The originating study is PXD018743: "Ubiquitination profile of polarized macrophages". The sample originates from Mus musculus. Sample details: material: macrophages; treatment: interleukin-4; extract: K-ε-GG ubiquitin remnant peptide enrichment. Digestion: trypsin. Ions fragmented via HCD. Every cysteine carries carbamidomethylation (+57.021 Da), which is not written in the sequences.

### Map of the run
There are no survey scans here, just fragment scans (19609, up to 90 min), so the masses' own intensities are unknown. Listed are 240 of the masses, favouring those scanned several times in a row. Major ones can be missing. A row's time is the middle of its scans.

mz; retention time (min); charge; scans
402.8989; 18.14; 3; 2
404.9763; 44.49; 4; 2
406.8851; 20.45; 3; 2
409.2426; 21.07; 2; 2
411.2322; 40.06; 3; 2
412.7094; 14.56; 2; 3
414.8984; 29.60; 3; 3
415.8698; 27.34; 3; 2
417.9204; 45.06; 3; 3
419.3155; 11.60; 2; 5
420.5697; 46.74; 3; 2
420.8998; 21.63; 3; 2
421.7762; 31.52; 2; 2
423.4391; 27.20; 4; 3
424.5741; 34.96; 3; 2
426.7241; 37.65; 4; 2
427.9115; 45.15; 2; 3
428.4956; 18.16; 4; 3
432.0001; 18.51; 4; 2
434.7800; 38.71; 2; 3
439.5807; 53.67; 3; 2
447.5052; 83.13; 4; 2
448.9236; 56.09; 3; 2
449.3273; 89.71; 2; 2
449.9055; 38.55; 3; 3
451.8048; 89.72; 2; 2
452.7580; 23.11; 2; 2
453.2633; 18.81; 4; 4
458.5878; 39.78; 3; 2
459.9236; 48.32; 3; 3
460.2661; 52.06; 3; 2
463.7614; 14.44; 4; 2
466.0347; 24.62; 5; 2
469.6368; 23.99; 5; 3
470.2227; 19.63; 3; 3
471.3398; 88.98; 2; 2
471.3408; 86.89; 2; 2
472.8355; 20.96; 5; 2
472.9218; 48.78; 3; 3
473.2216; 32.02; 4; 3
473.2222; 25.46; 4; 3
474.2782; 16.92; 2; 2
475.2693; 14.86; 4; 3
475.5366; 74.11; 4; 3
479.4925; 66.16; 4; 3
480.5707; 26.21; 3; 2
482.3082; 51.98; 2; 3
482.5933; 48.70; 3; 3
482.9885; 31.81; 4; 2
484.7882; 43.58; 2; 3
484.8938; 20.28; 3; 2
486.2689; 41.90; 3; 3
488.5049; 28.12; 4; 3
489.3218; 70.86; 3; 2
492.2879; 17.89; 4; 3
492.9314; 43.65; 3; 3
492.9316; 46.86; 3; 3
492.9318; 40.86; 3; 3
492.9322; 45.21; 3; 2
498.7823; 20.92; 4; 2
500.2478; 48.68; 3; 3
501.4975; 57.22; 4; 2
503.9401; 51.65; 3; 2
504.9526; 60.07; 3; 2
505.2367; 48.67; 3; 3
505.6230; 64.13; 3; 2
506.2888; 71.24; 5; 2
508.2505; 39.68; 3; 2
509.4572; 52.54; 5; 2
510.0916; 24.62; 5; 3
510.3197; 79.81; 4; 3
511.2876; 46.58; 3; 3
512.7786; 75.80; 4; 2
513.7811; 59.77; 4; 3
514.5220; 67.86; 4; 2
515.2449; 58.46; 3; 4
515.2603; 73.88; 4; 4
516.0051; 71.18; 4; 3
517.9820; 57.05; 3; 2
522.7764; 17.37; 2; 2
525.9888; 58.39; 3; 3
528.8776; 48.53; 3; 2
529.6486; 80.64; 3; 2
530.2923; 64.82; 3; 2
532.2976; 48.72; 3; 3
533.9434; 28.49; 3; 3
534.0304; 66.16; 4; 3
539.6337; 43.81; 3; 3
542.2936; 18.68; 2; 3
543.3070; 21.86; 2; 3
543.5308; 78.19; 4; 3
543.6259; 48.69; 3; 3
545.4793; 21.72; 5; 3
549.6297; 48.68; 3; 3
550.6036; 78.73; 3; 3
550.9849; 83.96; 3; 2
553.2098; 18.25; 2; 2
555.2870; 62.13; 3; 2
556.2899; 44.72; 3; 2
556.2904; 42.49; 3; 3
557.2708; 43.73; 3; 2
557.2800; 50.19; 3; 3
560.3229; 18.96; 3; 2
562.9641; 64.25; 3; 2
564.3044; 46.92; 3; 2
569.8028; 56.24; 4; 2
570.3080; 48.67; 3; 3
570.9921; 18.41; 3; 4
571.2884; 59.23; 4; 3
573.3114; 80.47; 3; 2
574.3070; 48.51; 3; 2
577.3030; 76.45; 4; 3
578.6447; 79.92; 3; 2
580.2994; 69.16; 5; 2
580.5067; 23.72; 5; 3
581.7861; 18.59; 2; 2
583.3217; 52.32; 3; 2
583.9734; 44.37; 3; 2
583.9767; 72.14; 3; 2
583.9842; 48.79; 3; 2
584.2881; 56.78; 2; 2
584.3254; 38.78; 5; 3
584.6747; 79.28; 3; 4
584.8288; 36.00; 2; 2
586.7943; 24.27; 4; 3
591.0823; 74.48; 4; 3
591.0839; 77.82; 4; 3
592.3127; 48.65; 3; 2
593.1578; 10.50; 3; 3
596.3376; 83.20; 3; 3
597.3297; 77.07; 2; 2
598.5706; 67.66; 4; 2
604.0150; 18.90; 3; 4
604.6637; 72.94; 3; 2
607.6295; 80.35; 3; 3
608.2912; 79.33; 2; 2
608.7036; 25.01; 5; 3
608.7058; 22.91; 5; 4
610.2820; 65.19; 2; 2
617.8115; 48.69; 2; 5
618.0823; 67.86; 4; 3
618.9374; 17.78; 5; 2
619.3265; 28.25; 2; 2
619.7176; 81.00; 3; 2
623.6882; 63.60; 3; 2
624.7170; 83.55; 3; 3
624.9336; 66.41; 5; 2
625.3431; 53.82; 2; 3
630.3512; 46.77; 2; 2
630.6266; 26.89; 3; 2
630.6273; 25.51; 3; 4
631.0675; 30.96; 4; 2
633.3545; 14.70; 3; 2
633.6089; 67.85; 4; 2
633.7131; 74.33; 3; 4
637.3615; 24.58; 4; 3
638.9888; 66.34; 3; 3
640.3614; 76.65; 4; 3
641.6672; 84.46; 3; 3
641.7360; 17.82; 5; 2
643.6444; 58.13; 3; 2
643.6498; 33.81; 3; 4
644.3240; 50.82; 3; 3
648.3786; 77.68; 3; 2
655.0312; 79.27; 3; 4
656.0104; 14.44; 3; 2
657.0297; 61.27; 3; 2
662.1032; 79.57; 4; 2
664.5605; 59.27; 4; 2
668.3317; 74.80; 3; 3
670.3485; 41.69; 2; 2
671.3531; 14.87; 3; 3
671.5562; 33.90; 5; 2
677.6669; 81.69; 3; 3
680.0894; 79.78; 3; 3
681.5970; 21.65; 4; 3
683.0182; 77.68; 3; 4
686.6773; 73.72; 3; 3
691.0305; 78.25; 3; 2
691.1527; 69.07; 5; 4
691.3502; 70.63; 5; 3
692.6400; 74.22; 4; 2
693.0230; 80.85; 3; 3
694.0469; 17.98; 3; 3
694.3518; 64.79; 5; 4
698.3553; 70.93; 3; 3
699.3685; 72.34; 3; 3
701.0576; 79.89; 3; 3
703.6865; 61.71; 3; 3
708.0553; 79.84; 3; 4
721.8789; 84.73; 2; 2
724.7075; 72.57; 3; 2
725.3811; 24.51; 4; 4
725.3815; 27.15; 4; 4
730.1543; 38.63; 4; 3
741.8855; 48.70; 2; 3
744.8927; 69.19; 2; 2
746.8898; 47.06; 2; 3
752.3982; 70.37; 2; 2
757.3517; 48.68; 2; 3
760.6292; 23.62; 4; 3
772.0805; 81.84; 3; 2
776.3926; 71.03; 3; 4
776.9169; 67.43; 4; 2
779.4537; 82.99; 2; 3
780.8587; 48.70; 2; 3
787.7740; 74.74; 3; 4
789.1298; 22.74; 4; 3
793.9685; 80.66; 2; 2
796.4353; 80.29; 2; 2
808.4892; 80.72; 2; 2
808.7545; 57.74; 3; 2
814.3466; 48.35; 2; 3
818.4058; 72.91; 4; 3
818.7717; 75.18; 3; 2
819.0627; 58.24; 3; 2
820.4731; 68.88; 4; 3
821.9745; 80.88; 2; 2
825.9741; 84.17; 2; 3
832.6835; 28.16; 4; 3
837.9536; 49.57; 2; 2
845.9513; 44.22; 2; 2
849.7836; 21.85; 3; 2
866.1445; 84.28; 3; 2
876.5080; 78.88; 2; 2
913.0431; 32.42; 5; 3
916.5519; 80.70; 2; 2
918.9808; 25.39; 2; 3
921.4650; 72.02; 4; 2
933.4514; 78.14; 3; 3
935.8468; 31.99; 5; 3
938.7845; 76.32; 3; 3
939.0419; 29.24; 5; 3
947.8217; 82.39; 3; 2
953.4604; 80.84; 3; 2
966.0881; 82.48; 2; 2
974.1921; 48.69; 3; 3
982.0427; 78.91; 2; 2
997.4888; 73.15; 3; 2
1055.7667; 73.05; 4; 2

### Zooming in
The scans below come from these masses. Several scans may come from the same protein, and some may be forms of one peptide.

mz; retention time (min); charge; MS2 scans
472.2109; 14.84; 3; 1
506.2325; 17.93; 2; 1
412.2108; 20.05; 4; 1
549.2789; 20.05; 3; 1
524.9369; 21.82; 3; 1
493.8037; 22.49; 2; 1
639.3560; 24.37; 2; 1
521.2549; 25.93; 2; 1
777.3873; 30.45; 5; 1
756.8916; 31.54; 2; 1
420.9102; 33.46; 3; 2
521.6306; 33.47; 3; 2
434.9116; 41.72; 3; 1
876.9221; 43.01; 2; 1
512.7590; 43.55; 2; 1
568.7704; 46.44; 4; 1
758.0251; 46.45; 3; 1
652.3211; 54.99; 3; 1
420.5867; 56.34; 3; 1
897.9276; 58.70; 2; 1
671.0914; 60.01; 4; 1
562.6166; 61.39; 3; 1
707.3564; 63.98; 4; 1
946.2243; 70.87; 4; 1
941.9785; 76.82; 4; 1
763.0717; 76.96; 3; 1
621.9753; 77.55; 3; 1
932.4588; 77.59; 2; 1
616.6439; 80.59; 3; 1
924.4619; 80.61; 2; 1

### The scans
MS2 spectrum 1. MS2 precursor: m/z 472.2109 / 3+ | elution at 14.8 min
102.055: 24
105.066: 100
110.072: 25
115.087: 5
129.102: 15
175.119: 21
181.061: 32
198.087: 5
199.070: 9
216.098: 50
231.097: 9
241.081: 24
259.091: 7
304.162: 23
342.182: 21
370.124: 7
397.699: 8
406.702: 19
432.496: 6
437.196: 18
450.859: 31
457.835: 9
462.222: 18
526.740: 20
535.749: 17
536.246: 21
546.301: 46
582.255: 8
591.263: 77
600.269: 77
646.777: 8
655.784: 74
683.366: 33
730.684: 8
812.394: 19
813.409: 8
Best hit: SQEEEEHK[GG]ER (0.99)
Matched peaks: 102.055 -> immonium E, 110.072 -> immonium H, 175.119 -> y(1), 198.087 -> b(2)-H2O, 199.070 -> b(2)-NH3, 216.098 -> b(2), 231.097 -> EE-CO internal, 241.081 -> EE-H2O internal, 259.091 -> EE internal, 304.162 -> y(2), 342.182 -> y(4)(2+), 397.699 -> y(5)-H2O(2+), 406.702 -> y(5)(2+), 462.222 -> y(6)-H2O(2+), 526.740 -> y(7)-H2O(2+), 535.749 -> y(7)(2+), 536.246 -> y(7)(2+) iso1, 546.301 -> y(3), 591.263 -> y(8)-H2O(2+), 600.269 -> y(8)(2+), 655.784 -> y(9)-NH3(2+), 683.366 -> y(4), 812.394 -> y(5)

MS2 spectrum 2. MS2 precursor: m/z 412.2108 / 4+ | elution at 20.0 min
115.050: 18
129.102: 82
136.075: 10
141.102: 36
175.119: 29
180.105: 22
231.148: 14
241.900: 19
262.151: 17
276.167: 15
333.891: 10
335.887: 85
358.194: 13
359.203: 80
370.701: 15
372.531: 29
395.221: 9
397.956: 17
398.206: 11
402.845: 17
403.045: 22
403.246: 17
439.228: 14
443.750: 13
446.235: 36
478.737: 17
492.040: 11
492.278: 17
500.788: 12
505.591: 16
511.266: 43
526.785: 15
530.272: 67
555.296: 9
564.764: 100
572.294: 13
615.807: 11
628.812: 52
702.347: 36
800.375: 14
Best hit: KFK[GG]GDRPPCSPSR (0.55) or K[GG]FKGDRPPCSPSR (0.45)
The peaks do not settle the modification site.
Matched peaks under the best match: 175.119 -> y(1), 180.105 -> y(3)(2+), 262.151 -> y(2), 276.167 -> b(2), 359.203 -> y(3), 446.235 -> y(4), 478.737 -> y(8)(2+), 564.764 -> y(10)(2+), 800.375 -> y(7)

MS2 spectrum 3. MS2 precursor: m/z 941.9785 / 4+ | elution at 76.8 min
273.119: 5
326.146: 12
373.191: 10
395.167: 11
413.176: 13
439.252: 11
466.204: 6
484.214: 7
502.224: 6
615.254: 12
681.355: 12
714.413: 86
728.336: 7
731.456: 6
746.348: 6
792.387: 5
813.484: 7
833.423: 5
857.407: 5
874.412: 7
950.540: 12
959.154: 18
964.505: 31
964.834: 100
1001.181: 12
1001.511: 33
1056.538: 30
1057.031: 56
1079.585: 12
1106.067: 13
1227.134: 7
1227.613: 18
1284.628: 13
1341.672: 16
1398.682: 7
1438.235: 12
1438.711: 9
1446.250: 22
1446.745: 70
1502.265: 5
Best hit: AGGSASAMLQPLLDNQVGFK[GG]NMQNVEHVPLTLDR (0.90)
Matched peaks: 273.119 -> b(4), 326.146 -> b(5)-H2O, 373.191 -> MLQ internal, 413.176 -> b(6)-H2O, 439.252 -> PLLD internal, 484.214 -> b(7)-H2O, 502.224 -> b(7), 615.254 -> b(8)-H2O, 681.355 -> PLLDNQ internal, 714.413 -> y(6), 728.336 -> b(9)-H2O, 746.348 -> b(9), 813.484 -> y(7), 833.423 -> y(14)(2+), 874.412 -> b(10), 950.540 -> y(8), 964.505 -> y(24)(3+), 964.834 -> y(24)(3+) iso1, 1056.538 -> y(17)(2+), 1057.031 -> y(17)(2+) iso1, 1079.585 -> y(9), 1106.067 -> y(18)(2+), 1227.134 -> y(20)(2+), 1284.628 -> y(21)(2+), 1446.250 -> y(24)(2+), 1446.745 -> y(24)(2+) iso1

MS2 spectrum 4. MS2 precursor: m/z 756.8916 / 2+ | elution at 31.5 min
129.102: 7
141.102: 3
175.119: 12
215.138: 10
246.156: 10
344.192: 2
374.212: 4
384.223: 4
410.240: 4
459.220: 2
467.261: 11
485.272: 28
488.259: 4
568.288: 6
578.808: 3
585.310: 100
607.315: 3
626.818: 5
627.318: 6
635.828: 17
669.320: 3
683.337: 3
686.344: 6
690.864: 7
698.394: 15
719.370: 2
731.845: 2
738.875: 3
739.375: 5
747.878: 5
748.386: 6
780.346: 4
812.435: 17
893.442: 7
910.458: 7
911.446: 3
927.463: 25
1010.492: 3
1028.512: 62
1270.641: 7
Best hit: ELK[GG]TDNLPNQAR (0.99)
Matched peaks: 175.119 -> y(1), 215.138 -> a(2), 246.156 -> y(2), 344.192 -> K[GG]T internal, 374.212 -> y(3), 459.220 -> K[GG]TD internal, 467.261 -> b(3)-H2O, 485.272 -> b(3), 488.259 -> y(4), 568.288 -> y(5)-NH3, 585.310 -> y(5), 626.818 -> y(10)-H2O(2+), 627.318 -> y(10)-NH3(2+), 635.828 -> y(10)(2+), 683.337 -> b(5)-H2O, 698.394 -> y(6), 812.435 -> y(7), 910.458 -> b(7)-H2O, 911.446 -> b(7)-NH3, 927.463 -> y(8), 1010.492 -> y(9)-H2O, 1028.512 -> y(9), 1270.641 -> y(10)

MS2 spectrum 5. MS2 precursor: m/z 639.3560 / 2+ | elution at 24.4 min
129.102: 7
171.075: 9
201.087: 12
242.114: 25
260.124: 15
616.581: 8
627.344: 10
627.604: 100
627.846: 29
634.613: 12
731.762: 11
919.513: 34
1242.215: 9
Best hit: STAVTTGSAK[GG]IK (0.60)
Matched peaks: 129.102 -> y(1)-H2O, 171.075 -> b(2)-H2O, 242.114 -> b(3)-H2O, 260.124 -> b(3), 919.513 -> y(8)

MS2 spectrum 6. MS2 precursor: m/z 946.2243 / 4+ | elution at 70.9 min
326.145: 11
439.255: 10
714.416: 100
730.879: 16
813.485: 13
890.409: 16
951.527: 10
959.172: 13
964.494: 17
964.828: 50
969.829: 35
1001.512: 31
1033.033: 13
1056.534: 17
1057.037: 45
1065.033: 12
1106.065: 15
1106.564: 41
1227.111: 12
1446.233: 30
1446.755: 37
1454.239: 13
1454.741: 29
Best hit: AGGSASAM[Oxidation]LQPLLDNQVGFK[GG]NMQNVEHVPLTLDR with an M+1 precursor (0.55)
Matched peaks: 326.145 -> b(5)-H2O, 439.255 -> PLLD internal, 714.416 -> y(6), 813.485 -> y(7), 890.409 -> b(10), 964.494 -> y(24)(3+), 964.828 -> y(24)(3+) iso1, 1056.534 -> y(17)(2+), 1057.037 -> y(17)(2+) iso1, 1106.065 -> y(18)(2+), 1106.564 -> b(21)-H2O(2+), 1227.111 -> y(20)(2+), 1446.233 -> y(24)(2+)

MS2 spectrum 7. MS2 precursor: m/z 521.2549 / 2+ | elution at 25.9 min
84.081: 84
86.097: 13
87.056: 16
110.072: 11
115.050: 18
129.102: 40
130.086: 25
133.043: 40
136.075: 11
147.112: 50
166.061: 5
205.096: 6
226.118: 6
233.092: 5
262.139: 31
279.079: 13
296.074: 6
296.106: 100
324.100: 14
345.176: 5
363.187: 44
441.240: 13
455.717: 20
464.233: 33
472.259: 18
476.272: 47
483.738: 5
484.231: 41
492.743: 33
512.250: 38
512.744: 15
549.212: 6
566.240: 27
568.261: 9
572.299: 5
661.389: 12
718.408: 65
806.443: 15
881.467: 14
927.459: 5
Best hit: CYK[GG]LTDK (0.99)
Matched peaks: 84.081 -> immonium K-NH3, 86.097 -> immonium L/I, 129.102 -> y(1)-H2O, 130.086 -> y(1)-NH3, 133.043 -> a(1), 136.075 -> immonium Y, 147.112 -> y(1), 262.139 -> y(2), 296.106 -> a(2), 324.100 -> b(2), 345.176 -> y(3)-H2O, 363.187 -> y(3), 441.240 -> y(6)(2+), 476.272 -> y(4), 512.250 -> parent-H2O(2+), 512.744 -> parent-NH3(2+), 549.212 -> b(3)-NH3, 566.240 -> b(3), 572.299 -> K[GG]LTD internal, 718.408 -> y(5), 881.467 -> y(6)

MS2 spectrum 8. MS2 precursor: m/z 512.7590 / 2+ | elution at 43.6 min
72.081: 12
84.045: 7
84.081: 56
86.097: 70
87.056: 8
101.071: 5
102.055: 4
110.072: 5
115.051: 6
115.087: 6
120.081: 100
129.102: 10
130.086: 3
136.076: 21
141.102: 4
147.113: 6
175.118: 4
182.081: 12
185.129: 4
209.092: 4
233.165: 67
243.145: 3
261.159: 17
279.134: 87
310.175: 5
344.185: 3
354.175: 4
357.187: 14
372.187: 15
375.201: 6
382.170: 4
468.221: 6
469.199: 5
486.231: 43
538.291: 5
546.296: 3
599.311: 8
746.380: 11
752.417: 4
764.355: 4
Best hit: FLNK[GG]EPY (0.98)
Matched peaks: 84.045 -> immonium E-H2O, 86.097 -> immonium L/I, 87.056 -> immonium N, 102.055 -> immonium E, 120.081 -> immonium F, 136.076 -> immonium Y, 182.081 -> y(1), 233.165 -> a(2), 261.159 -> b(2), 279.134 -> y(2), 354.175 -> K[GG]E-H2O internal, 357.187 -> b(3)-H2O, 372.187 -> K[GG]E internal, 375.201 -> b(3), 468.221 -> NK[GG]E-H2O internal, 486.231 -> NK[GG]E internal, 599.311 -> LNK[GG]E internal, 746.380 -> b(5), 764.355 -> y(5)

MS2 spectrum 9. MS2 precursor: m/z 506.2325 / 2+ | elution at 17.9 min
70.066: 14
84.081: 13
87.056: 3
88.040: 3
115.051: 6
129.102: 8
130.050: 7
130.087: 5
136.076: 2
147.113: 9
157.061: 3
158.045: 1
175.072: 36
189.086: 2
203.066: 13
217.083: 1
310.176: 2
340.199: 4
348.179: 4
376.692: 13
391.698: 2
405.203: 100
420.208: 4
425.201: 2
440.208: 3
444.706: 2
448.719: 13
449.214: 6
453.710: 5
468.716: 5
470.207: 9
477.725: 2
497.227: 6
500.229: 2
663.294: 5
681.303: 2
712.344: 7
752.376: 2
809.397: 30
Best hit: DSPK[GG]CYK (0.99)
Matched peaks: 70.066 -> immonium P, 84.081 -> immonium K-NH3, 88.040 -> a(1), 129.102 -> y(1)-H2O, 130.087 -> y(1)-NH3, 136.076 -> immonium Y, 147.113 -> y(1), 175.072 -> a(2), 203.066 -> b(2), 310.176 -> y(2), 340.199 -> PK[GG] internal, 405.203 -> y(5)(2+), 440.208 -> y(6)-NH3(2+), 448.719 -> y(6)(2+), 470.207 -> y(3), 497.227 -> parent-H2O(2+), 500.229 -> PK[GG]C internal, 663.294 -> PK[GG]CY internal, 712.344 -> y(4), 809.397 -> y(5)

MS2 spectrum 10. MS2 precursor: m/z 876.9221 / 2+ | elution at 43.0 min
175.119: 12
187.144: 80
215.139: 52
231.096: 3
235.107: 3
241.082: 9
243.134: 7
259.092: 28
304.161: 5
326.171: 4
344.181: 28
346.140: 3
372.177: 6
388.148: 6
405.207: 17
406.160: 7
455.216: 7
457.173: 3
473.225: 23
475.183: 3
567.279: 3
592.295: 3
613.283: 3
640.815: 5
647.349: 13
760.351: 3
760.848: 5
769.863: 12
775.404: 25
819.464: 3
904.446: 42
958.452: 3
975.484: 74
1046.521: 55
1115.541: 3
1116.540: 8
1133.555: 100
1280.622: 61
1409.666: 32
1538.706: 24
Best hit: TLEEFSAAEQK[GG]TER (0.99)
Matched peaks: 175.119 -> y(1), 187.144 -> a(2), 215.139 -> b(2), 231.096 -> TE internal, 235.107 -> FS internal, 241.082 -> EE-H2O internal, 243.134 -> LE internal, 259.092 -> EE internal, 304.161 -> y(2), 326.171 -> b(3)-H2O, 344.181 -> b(3), 372.177 -> LEE internal, 388.148 -> EEF-H2O internal, 405.207 -> y(3), 406.160 -> EEF internal, 455.216 -> b(4)-H2O, 473.225 -> b(4), 567.279 -> y(9)(2+), 640.815 -> y(10)(2+), 647.349 -> y(4), 760.351 -> b(7)-H2O, 760.848 -> y(12)-H2O(2+), 769.863 -> y(12)(2+), 775.404 -> y(5), 904.446 -> y(6), 958.452 -> y(7)-NH3, 975.484 -> y(7), 1046.521 -> y(8), 1115.541 -> y(9)-H2O, 1133.555 -> y(9), 1280.622 -> y(10), 1409.666 -> y(11), 1538.706 -> y(12)

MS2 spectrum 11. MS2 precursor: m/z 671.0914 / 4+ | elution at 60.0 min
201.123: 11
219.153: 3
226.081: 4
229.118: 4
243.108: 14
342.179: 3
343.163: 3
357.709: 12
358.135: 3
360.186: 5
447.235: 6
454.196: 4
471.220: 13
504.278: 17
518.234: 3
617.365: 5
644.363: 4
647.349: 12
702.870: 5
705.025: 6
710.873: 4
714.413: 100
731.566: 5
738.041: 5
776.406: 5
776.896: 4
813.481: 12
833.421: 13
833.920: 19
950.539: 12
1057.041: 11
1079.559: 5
Relative to scan 3, this peptide measures about 1083.55 Da lighter. The peaks in common include scan 3's y(6), y(7), y(8) and y(14)(2+).
Best hit: LDNQVGFK[GG]NMQNVEHVPLTLDR (0.99)
Matched peaks: 201.123 -> a(2), 229.118 -> b(2), 243.108 -> NQ internal, 342.179 -> NQV internal, 343.163 -> b(3), 357.709 -> y(6)(2+), 358.135 -> DNQ internal, 447.235 -> GFK[GG] internal, 454.196 -> b(4)-NH3, 471.220 -> b(4), 504.278 -> y(4), 617.365 -> y(5), 710.873 -> y(12)(2+), 714.413 -> y(6), 776.406 -> y(13)(2+), 813.481 -> y(7), 833.421 -> y(14)(2+), 833.920 -> y(14)(2+) iso1, 950.539 -> y(8)

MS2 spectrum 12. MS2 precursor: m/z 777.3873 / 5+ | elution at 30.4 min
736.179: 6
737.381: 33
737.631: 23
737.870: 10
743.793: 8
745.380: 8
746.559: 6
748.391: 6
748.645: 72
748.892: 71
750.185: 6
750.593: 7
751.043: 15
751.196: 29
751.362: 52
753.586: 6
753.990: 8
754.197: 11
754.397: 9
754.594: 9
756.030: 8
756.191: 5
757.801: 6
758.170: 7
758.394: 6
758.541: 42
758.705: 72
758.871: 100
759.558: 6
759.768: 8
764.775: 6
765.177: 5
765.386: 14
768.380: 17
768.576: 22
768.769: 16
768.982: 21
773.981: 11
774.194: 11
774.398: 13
Best hit: none found

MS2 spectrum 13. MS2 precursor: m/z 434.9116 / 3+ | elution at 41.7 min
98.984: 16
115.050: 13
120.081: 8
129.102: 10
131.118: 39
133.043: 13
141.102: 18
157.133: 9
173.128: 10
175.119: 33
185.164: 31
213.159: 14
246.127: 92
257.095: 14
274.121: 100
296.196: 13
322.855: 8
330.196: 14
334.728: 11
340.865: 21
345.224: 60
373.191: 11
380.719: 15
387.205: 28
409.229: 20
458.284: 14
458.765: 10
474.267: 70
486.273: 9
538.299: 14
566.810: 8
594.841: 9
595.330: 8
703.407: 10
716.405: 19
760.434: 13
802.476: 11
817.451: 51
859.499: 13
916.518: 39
Best hit: ICIVTK[GG]EGIR (0.99)
Matched peaks: 133.043 -> immonium C(cam), 175.119 -> y(1), 185.164 -> IV-CO internal, 213.159 -> IV internal, 246.127 -> a(2), 274.121 -> b(2), 345.224 -> y(3), 373.191 -> CIV internal, 387.205 -> b(3), 409.229 -> y(6)(2+), 458.765 -> y(7)(2+), 474.267 -> y(4), 486.273 -> b(4), 716.405 -> y(5), 817.451 -> y(6), 916.518 -> y(7)

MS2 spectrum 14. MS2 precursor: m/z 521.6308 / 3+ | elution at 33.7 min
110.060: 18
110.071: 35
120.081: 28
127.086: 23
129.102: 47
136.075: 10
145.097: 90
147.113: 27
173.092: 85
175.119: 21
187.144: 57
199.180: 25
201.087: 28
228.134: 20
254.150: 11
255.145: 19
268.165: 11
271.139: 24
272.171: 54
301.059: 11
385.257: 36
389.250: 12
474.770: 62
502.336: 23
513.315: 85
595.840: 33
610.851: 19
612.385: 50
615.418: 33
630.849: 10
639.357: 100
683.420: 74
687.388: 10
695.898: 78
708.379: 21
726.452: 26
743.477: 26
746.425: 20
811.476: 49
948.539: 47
Best hit: ATLSK[GG]HQAVQLPR (0.99)
Matched peaks: 110.071 -> immonium H, 145.097 -> a(2), 173.092 -> b(2), 175.119 -> y(1), 228.134 -> VQ internal, 255.145 -> y(2)-NH3, 268.165 -> b(3)-H2O, 272.171 -> y(2), 385.257 -> y(3), 474.770 -> y(8)(2+), 513.315 -> y(4), 595.840 -> y(9)(2+), 612.385 -> y(5), 630.849 -> y(10)-NH3(2+), 639.357 -> y(10)(2+), 683.420 -> y(6), 687.388 -> y(11)-NH3(2+), 695.898 -> y(11)(2+), 746.425 -> y(12)(2+), 811.476 -> y(7), 948.539 -> y(8)

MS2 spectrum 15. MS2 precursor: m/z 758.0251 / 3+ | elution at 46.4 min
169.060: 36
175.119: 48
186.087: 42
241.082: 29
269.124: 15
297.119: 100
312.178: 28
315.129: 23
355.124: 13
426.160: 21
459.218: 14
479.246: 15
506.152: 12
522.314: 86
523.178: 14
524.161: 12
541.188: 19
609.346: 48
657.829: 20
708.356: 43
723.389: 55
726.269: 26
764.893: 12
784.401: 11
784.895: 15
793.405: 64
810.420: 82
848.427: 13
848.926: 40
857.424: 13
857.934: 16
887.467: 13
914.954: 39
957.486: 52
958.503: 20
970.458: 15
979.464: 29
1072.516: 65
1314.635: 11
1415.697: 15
Best hit: EGQEDQGLTK[GG]DFSNSPLHR (0.99)
Matched peaks: 169.060 -> b(2)-H2O, 175.119 -> y(1), 186.087 -> GQ internal, 297.119 -> b(3)-H2O, 312.178 -> y(2), 315.129 -> b(3), 426.160 -> b(4)-H2O, 459.218 -> TK[GG]D internal, 479.246 -> y(8)(2+), 522.314 -> y(4), 541.188 -> b(5)-H2O, 609.346 -> y(5), 657.829 -> y(10)(2+), 708.356 -> y(11)(2+), 723.389 -> y(6), 726.269 -> b(7)-H2O, 764.893 -> y(12)(2+), 784.401 -> y(13)-H2O(2+), 784.895 -> y(13)-NH3(2+), 793.405 -> y(13)(2+), 810.420 -> y(7), 848.427 -> y(14)-H2O(2+), 848.926 -> y(14)-NH3(2+), 857.424 -> y(14)(2+), 914.954 -> y(15)(2+), 957.486 -> y(8), 970.458 -> y(16)-H2O(2+), 979.464 -> y(16)(2+), 1072.516 -> y(9), 1314.635 -> y(10), 1415.697 -> y(11)

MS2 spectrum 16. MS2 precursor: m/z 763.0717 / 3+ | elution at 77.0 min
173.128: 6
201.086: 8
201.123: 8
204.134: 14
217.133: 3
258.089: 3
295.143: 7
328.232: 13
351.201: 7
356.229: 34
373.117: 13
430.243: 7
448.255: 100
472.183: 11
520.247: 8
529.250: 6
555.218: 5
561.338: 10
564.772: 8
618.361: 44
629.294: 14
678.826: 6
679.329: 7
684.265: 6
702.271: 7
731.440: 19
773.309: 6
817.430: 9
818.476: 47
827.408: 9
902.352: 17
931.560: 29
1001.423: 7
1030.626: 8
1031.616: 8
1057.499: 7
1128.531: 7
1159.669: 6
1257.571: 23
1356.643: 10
Best hit: K[GG]IPCDVTEAEVISLGLPFGK (0.99)
Matched peaks: 173.128 -> VT-CO internal, 201.086 -> EA internal, 201.123 -> VT internal, 204.134 -> y(2), 258.089 -> PC internal, 328.232 -> a(2), 351.201 -> y(3), 356.229 -> b(2), 373.117 -> PCD internal, 430.243 -> y(4)-H2O, 448.255 -> y(4), 472.183 -> PCDV internal, 520.247 -> b(8)-H2O(2+), 529.250 -> b(8)(2+), 561.338 -> y(5), 564.772 -> b(9)(2+), 618.361 -> y(6), 629.294 -> b(10)(2+), 678.826 -> b(11)(2+), 679.329 -> b(11)(2+) iso1, 702.271 -> PCDVTE internal, 731.440 -> y(7), 818.476 -> y(8), 827.408 -> b(6), 931.560 -> y(9), 1030.626 -> y(10), 1057.499 -> b(8), 1128.531 -> b(9), 1159.669 -> y(11), 1257.571 -> b(10), 1356.643 -> b(11)

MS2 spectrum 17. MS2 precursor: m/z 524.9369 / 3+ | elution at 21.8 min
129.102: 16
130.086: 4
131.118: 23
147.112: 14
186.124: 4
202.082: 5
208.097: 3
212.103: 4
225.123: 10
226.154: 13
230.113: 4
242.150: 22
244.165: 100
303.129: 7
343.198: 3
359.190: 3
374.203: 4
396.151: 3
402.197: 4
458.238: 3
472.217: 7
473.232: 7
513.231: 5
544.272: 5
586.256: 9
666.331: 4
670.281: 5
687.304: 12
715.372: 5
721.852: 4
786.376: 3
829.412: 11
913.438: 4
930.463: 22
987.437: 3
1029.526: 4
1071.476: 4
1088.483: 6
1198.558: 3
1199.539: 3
Best hit: IQTSNVTNK[GG]NDPK (0.99)
Matched peaks: 129.102 -> y(1)-H2O, 130.086 -> y(1)-NH3, 147.112 -> y(1), 202.082 -> SN internal, 212.103 -> QT-H2O internal, 225.123 -> b(2)-NH3, 226.154 -> y(2)-H2O, 230.113 -> QT internal, 242.150 -> b(2), 244.165 -> y(2), 303.129 -> TSN internal, 343.198 -> b(3), 359.190 -> y(3), 402.197 -> TSNV internal, 458.238 -> TNK[GG] internal, 472.217 -> K[GG]ND internal, 473.232 -> y(4), 544.272 -> b(5), 586.256 -> NK[GG]ND internal, 666.331 -> y(11)(2+), 715.372 -> y(5), 721.852 -> y(12)-NH3(2+), 829.412 -> y(6), 913.438 -> y(7)-NH3, 930.463 -> y(7), 1029.526 -> y(8)

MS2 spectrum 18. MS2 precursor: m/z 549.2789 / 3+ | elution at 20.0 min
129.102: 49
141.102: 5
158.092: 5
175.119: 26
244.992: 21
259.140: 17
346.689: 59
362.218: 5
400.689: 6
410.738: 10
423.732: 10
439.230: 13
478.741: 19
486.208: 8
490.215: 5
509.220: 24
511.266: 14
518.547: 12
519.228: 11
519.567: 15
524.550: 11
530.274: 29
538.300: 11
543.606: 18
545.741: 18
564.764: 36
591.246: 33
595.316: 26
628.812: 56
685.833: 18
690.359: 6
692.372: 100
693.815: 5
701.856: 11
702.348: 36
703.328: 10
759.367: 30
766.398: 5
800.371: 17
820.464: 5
Best hit: KFK[GG]GDRPPCSPSR (0.90) or K[GG]FKGDRPPCSPSR (0.05)
The peaks do not settle the modification site.
Matched peaks under the best match: 158.092 -> y(1)-NH3, 175.119 -> y(1), 400.689 -> y(7)(2+), 423.732 -> b(6)(2+), 478.741 -> y(8)(2+), 543.606 -> parent-NH3(3+), 564.764 -> y(10)(2+), 685.833 -> y(11)(2+), 690.359 -> b(5), 759.367 -> y(12)(2+), 800.371 -> y(7)

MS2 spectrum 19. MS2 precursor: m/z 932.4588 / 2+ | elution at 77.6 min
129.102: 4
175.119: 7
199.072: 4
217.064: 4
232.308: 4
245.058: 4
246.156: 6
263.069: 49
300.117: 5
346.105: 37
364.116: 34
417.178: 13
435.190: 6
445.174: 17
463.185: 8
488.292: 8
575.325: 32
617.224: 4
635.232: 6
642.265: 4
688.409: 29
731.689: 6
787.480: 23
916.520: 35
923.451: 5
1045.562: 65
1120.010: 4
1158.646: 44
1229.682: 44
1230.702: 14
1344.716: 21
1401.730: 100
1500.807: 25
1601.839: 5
Best hit: M[Oxidation]DTVGDALEEVLSK[GG]AR (0.99)
Matched peaks: 175.119 -> y(1), 199.072 -> b(2)-CH4SO, 245.058 -> b(2)-H2O, 246.156 -> y(2), 263.069 -> b(2), 300.117 -> b(3)-CH4SO, 346.105 -> b(3)-H2O, 364.116 -> b(3), 435.190 -> a(4), 445.174 -> b(4)-H2O, 463.185 -> b(4), 488.292 -> y(3), 575.325 -> y(4), 617.224 -> b(6)-H2O, 635.232 -> b(6), 688.409 -> y(5), 787.480 -> y(6), 916.520 -> y(7), 923.451 -> parent-H2O(2+), 1045.562 -> y(8), 1158.646 -> y(9), 1229.682 -> y(10), 1344.716 -> y(11), 1401.730 -> y(12), 1500.807 -> y(13), 1601.839 -> y(14)

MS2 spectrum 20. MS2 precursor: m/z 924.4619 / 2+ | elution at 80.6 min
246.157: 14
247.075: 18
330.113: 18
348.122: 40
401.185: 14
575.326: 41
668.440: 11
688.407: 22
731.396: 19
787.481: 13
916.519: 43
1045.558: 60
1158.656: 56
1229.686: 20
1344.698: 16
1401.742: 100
Against scan 19, this peptide measures about 15.99 Da lighter. The peaks in common include scan 19's y(5), y(6), y(7), y(8), y(9), y(10), y(11) and y(12). Shifted by that mass: that scan's b(2) to 247.075, b(3) to 348.122.
Best hit: MDTVGDALEEVLSK[GG]AR (0.99)
Matched peaks: 246.157 -> y(2), 247.075 -> b(2), 330.113 -> b(3)-H2O, 348.122 -> b(3), 575.326 -> y(4), 688.407 -> y(5), 787.481 -> y(6), 916.519 -> y(7), 1045.558 -> y(8), 1158.656 -> y(9), 1229.686 -> y(10), 1344.698 -> y(11), 1401.742 -> y(12)

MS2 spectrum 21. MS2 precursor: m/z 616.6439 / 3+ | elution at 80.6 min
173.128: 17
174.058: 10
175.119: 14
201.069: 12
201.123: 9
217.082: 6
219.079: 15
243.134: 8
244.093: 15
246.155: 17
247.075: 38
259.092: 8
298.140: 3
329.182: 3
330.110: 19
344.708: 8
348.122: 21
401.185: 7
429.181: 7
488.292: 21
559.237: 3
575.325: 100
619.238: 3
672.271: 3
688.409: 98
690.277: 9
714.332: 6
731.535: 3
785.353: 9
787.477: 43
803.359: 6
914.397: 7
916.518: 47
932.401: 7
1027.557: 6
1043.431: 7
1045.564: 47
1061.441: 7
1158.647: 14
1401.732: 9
The same neutral mass as scan 20, in a different charge state and at about the same time. Recurring here: that scan's y(2), y(4), y(5), y(6), y(7), y(8), y(9) and y(12).
Best hit: MDTVGDALEEVLSK[GG]AR (0.99)
Matched peaks: 173.128 -> TV-CO internal, 175.119 -> y(1), 201.123 -> TV internal, 217.082 -> DT internal, 219.079 -> a(2), 243.134 -> LE internal, 244.093 -> GDA internal, 246.155 -> y(2), 247.075 -> b(2), 259.092 -> EE internal, 330.110 -> b(3)-H2O, 344.708 -> y(5)(2+), 348.122 -> b(3), 429.181 -> b(4)-H2O, 488.292 -> y(3), 575.325 -> y(4), 619.238 -> b(6), 672.271 -> b(7)-H2O, 688.409 -> y(5), 690.277 -> b(7), 785.353 -> b(8)-H2O, 787.477 -> y(6), 803.359 -> b(8), 914.397 -> b(9)-H2O, 916.518 -> y(7), 932.401 -> b(9), 1027.557 -> y(8)-H2O, 1043.431 -> b(10)-H2O, 1045.564 -> y(8), 1061.441 -> b(10), 1158.647 -> y(9), 1401.732 -> y(12)

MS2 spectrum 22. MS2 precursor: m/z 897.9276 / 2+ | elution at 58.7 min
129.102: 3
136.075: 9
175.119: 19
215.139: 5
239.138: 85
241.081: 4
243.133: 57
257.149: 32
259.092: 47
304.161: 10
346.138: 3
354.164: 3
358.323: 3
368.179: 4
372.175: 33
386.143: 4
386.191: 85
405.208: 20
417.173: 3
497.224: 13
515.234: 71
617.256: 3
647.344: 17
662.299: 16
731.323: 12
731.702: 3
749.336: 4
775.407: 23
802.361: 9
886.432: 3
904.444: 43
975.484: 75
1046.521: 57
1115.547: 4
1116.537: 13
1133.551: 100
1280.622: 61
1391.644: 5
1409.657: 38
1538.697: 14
Relative to scan 10, this peptide measures about 42.01 Da heavier. Shared peaks include that scan's y(5), y(6), y(7), y(8), y(9), y(10), y(11) and y(12). Moved by the same mass: that scan's b(2) to 257.149, b(3) to 386.191, b(4) to 515.234.
Best hit: [Acetyl]-TLEEFSAAEQK[GG]TER (0.99)
Matched peaks: 175.119 -> y(1), 215.139 -> LE-CO internal, 239.138 -> b(2)-H2O, 241.081 -> EE-H2O internal, 243.133 -> LE internal, 257.149 -> b(2), 259.092 -> EE internal, 304.161 -> y(2), 354.164 -> LEE-H2O internal, 368.179 -> b(3)-H2O, 372.175 -> LEE internal, 386.191 -> b(3), 405.208 -> y(3), 497.224 -> b(4)-H2O, 515.234 -> b(4), 647.344 -> y(4), 662.299 -> b(5), 731.323 -> b(6)-H2O, 749.336 -> b(6), 775.407 -> y(5), 802.361 -> b(7)-H2O, 886.432 -> y(6)-H2O, 904.444 -> y(6), 975.484 -> y(7), 1046.521 -> y(8), 1115.547 -> y(9)-H2O, 1116.537 -> y(9)-NH3, 1133.551 -> y(9), 1280.622 -> y(10), 1391.644 -> y(11)-H2O, 1409.657 -> y(11), 1538.697 -> y(12)

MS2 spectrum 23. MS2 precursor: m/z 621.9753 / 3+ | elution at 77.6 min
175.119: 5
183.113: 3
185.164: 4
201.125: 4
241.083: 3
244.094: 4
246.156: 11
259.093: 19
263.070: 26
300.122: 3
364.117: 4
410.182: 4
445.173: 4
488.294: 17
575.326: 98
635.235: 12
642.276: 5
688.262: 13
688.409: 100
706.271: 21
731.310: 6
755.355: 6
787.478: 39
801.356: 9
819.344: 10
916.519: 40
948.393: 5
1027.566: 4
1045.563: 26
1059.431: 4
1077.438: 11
Same neutral mass as scan 19, in a different charge state and at about the same time. Recurring here: scan 19's y(1), y(2), y(3), y(4), y(5), y(6), y(7) and y(8).
Best hit: M[Oxidation]DTVGDALEEVLSK[GG]AR (0.99)
Matched peaks: 175.119 -> y(1), 183.113 -> TV-H2O internal, 201.125 -> TV internal, 241.083 -> EE-H2O internal, 244.094 -> GDA internal, 246.156 -> y(2), 259.093 -> EE internal, 263.070 -> b(2), 300.122 -> b(3)-CH4SO, 364.117 -> b(3), 445.173 -> b(4)-H2O, 488.294 -> y(3), 575.326 -> y(4), 635.235 -> b(6), 642.276 -> b(7)-CH4SO, 688.262 -> b(7)-H2O, 688.409 -> y(5), 706.271 -> b(7), 755.355 -> b(8)-CH4SO, 787.478 -> y(6), 916.519 -> y(7), 948.393 -> b(9), 1045.563 -> y(8), 1059.431 -> b(10)-H2O, 1077.438 -> b(10)

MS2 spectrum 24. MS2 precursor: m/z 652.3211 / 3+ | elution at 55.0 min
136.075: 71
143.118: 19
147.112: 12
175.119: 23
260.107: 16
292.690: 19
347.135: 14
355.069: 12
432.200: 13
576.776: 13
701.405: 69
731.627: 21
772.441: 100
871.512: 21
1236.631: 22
Best hit: VCSVCISDYVAGNK[GG]LR (0.90)
Matched peaks: 136.075 -> immonium Y, 175.119 -> y(1), 260.107 -> b(2), 347.135 -> b(3), 701.405 -> y(5), 772.441 -> y(6), 871.512 -> y(7), 1236.631 -> y(10)

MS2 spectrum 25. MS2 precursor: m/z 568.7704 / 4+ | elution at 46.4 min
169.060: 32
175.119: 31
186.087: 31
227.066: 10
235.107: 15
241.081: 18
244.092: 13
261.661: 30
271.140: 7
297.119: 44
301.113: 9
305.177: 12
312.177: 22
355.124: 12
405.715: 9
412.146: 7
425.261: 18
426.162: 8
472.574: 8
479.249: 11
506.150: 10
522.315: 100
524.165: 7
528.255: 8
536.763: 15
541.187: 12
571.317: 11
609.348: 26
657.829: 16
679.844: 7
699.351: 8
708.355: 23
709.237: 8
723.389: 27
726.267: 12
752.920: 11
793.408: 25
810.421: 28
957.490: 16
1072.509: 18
The same neutral mass as scan 15, in a different charge state and at about the same time. The peaks in common include scan 15's y(6), y(7), y(8), y(8)(2+), y(9), y(10)(2+), y(11)(2+) and y(13)(2+).
Best hit: EGQEDQGLTK[GG]DFSNSPLHR (0.99)
Matched peaks: 169.060 -> b(2)-H2O, 175.119 -> y(1), 186.087 -> GQ internal, 235.107 -> FS internal, 244.092 -> DQ internal, 261.661 -> y(4)(2+), 297.119 -> b(3)-H2O, 301.113 -> DQG internal, 305.177 -> y(5)(2+), 312.177 -> y(2), 405.715 -> y(7)(2+), 425.261 -> y(3), 426.162 -> b(4)-H2O, 472.574 -> y(11)(3+), 479.249 -> y(8)(2+), 522.315 -> y(4), 536.763 -> y(9)(2+), 541.187 -> b(5)-H2O, 609.348 -> y(5), 657.829 -> y(10)(2+), 699.351 -> y(11)-H2O(2+), 708.355 -> y(11)(2+), 723.389 -> y(6), 726.267 -> b(7)-H2O, 793.408 -> y(13)(2+), 810.421 -> y(7), 957.490 -> y(8), 1072.509 -> y(9)

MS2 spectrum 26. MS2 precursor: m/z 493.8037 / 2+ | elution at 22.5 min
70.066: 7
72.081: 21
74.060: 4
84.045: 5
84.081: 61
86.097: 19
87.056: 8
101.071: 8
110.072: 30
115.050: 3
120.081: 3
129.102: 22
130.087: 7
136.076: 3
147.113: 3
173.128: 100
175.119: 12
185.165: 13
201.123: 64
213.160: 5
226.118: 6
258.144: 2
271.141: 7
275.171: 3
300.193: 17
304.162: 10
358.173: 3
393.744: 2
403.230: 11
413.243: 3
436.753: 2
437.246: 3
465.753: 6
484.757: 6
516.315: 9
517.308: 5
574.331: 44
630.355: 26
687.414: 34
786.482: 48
Best hit: TVVIGK[GG]QK (0.99)
Matched peaks: 72.081 -> immonium V, 74.060 -> a(1), 84.045 -> immonium Q-NH3, 84.081 -> immonium K-NH3, 86.097 -> immonium L/I, 101.071 -> immonium Q, 129.102 -> y(1)-H2O, 130.087 -> y(1)-NH3, 147.113 -> y(1), 173.128 -> a(2), 185.165 -> VI-CO internal, 201.123 -> b(2), 213.160 -> VI internal, 258.144 -> y(2)-NH3, 275.171 -> y(2), 300.193 -> b(3), 393.744 -> y(6)(2+), 517.308 -> y(3), 574.331 -> y(4), 687.414 -> y(5), 786.482 -> y(6)

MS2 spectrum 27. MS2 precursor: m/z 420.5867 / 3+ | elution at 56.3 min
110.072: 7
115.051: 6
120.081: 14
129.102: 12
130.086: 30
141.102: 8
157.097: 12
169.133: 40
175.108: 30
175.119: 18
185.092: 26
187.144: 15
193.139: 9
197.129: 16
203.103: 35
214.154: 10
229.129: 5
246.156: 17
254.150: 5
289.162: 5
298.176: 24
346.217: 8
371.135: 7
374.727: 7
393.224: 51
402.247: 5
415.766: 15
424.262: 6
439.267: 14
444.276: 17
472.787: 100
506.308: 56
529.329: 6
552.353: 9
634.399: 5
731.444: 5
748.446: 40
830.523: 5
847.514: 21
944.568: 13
Best hit: TTIPVK[GG]LFAR (0.99)
Matched peaks: 120.081 -> immonium F, 169.133 -> PV-CO internal, 175.108 -> a(2), 175.119 -> y(1), 185.092 -> b(2)-H2O, 197.129 -> PV internal, 203.103 -> b(2), 229.129 -> y(2)-NH3, 246.156 -> y(2), 298.176 -> b(3)-H2O, 374.727 -> y(5)(2+), 393.224 -> y(3), 424.262 -> y(6)(2+), 439.267 -> PVK[GG] internal, 472.787 -> y(7)(2+), 506.308 -> y(4), 529.329 -> y(8)(2+), 552.353 -> IPVK[GG] internal, 748.446 -> y(5), 847.514 -> y(6), 944.568 -> y(7)

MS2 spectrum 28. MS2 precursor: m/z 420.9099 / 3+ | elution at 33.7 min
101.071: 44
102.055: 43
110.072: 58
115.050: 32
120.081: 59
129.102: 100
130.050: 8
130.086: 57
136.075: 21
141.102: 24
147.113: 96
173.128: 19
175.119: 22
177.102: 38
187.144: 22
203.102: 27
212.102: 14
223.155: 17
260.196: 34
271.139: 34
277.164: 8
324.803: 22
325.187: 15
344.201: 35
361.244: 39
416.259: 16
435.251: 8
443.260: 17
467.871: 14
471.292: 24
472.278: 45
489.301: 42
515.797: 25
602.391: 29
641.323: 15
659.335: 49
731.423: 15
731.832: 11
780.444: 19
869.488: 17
Best hit: LK[GG]SSELQTIK (0.98)
Matched peaks: 101.071 -> immonium Q, 102.055 -> immonium E, 129.102 -> y(1)-H2O, 130.086 -> y(1)-NH3, 147.113 -> y(1), 260.196 -> y(2), 361.244 -> y(3), 443.260 -> b(3), 471.292 -> y(4)-H2O, 472.278 -> y(4)-NH3, 489.301 -> y(4), 602.391 -> y(5), 641.323 -> b(5)-H2O, 659.335 -> b(5), 731.423 -> y(6)

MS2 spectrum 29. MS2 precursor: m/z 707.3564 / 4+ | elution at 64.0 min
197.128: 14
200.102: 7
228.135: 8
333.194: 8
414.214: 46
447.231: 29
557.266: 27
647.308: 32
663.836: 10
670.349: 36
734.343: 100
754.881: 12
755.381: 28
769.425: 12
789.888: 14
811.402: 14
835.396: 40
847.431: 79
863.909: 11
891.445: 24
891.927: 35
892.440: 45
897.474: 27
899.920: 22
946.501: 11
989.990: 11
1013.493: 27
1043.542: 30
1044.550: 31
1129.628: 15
Best hit: K[GG]ENALVQMADASQAQLAMNHLSGQR with an M+1 precursor (0.85)
Matched peaks: 447.231 -> y(4), 557.266 -> b(4), 670.349 -> b(5), 769.425 -> b(6), 811.402 -> y(7), 863.909 -> y(16)(2+), 897.474 -> b(7), 1013.493 -> y(9)

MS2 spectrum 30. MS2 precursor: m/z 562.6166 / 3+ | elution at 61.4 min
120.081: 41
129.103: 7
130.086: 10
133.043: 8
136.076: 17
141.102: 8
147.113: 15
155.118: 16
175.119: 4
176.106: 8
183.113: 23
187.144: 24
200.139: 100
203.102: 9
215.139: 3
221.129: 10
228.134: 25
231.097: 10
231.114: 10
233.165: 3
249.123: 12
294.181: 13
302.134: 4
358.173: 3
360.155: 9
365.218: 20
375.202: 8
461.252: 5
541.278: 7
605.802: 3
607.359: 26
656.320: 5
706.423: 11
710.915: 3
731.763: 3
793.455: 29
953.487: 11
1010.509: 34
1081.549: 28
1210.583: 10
Best hit: NLFTEAGCSVK[GG]AFK (0.99)
Matched peaks: 120.081 -> immonium F, 129.103 -> y(1)-H2O, 130.086 -> y(1)-NH3, 133.043 -> immonium C(cam), 147.113 -> y(1), 183.113 -> y(3)(2+), 200.139 -> a(2), 203.102 -> TE-CO internal, 221.129 -> FT-CO internal, 228.134 -> b(2), 231.097 -> TE internal, 231.114 -> FT-H2O internal, 249.123 -> FT internal, 294.181 -> y(2), 302.134 -> TEA internal, 358.173 -> b(3)-NH3, 365.218 -> y(3), 375.202 -> b(3), 461.252 -> K[GG]AF internal, 541.278 -> y(9)(2+), 605.802 -> y(10)(2+), 607.359 -> y(4), 656.320 -> y(11)(2+), 706.423 -> y(5), 793.455 -> y(6), 953.487 -> y(7), 1010.509 -> y(8), 1081.549 -> y(9), 1210.583 -> y(10)

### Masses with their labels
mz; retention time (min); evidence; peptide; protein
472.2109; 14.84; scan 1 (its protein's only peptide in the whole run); SQEEEEHK[GG]ER; Naip1 (or a close relative) (rests on one peptide)
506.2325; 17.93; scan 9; DSPK[GG]CYK; Psmb1
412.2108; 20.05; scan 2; KFK[GG]GDRPPCSPSR (site uncertain); Ptbp3
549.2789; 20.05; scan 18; KFK[GG]GDRPPCSPSR (site uncertain); Ptbp3
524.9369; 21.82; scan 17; IQTSNVTNK[GG]NDPK; Raly
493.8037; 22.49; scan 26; TVVIGK[GG]QK; Fnip2
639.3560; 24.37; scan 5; STAVTTGSAK[GG]IK (uncertain); Raly, if the peptide is right
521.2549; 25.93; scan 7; CYK[GG]LTDK; Psmb1
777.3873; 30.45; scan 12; unassigned; -
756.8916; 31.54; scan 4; ELK[GG]TDNLPNQAR; Ptbp3
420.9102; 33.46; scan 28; LK[GG]SSELQTIK; Raly
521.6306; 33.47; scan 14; ATLSK[GG]HQAVQLPR; Ptbp3
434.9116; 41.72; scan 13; ICIVTK[GG]EGIR; Psmb1
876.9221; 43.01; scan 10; TLEEFSAAEQK[GG]TER; Gadd45a
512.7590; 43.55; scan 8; FLNK[GG]EPY; Ctsa
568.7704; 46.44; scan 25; EGQEDQGLTK[GG]DFSNSPLHR; Ptbp3
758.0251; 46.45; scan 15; EGQEDQGLTK[GG]DFSNSPLHR; Ptbp3
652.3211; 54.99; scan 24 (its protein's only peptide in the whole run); VCSVCISDYVAGNK[GG]LR; Rnf6 (rests on one peptide)
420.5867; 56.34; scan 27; TTIPVK[GG]LFAR; Raly
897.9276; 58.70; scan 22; [Acetyl]-TLEEFSAAEQK[GG]TER; Gadd45a
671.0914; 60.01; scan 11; LDNQVGFK[GG]NMQNVEHVPLTLDR; Psmb1
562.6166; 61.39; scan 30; NLFTEAGCSVK[GG]AFK; Ptbp3
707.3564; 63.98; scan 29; K[GG]ENALVQMADASQAQLAMNHLSGQR with an M+1 precursor; Ptbp3
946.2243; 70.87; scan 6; AGGSASAM[Oxidation]LQPLLDNQVGFK[GG]NMQNVEHVPLTLDR with an M+1 precursor (uncertain); Psmb1, if the peptide is right
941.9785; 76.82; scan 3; AGGSASAMLQPLLDNQVGFK[GG]NMQNVEHVPLTLDR; Psmb1
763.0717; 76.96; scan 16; K[GG]IPCDVTEAEVISLGLPFGK; Ptbp3
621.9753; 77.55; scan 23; M[Oxidation]DTVGDALEEVLSK[GG]AR; Gadd45a
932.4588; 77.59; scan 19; M[Oxidation]DTVGDALEEVLSK[GG]AR; Gadd45a
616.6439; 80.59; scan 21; MDTVGDALEEVLSK[GG]AR; Gadd45a
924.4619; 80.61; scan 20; MDTVGDALEEVLSK[GG]AR; Gadd45a

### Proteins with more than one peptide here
- Scans 2, 4, 14, 15, 16, 18, 25, 29 and 30: 7 peptides of Polypyrimidine tract-binding protein 3 (Ptbp3, Q8BHD7). These scans cover residues 18-30, 36-55, 106-117, 366-390, 398-429 and 464-477 of its 523 residues.
- Scans 3, 7, 9, 11 and 13: 5 peptides of Proteasome subunit beta type-1 (Psmb1, O09061). These scans cover residues 66-76, 164-197 and 222-231 of its 240 residues. Scan 6 may belong here too.
- Scans 10, 19, 20, 21, 22 and 23: 2 peptides of Growth arrest and DNA damage-inducible protein GADD45 alpha (Gadd45a, P48316). These scans cover residues 2-31 of its 165 residues.
- Scans 17, 27 and 28: 3 peptides of RNA-binding protein Raly (Raly, Q64012). These scans cover residues 5-17, 160-169 and 182-191 of its 312 residues. Scan 5 may belong here too.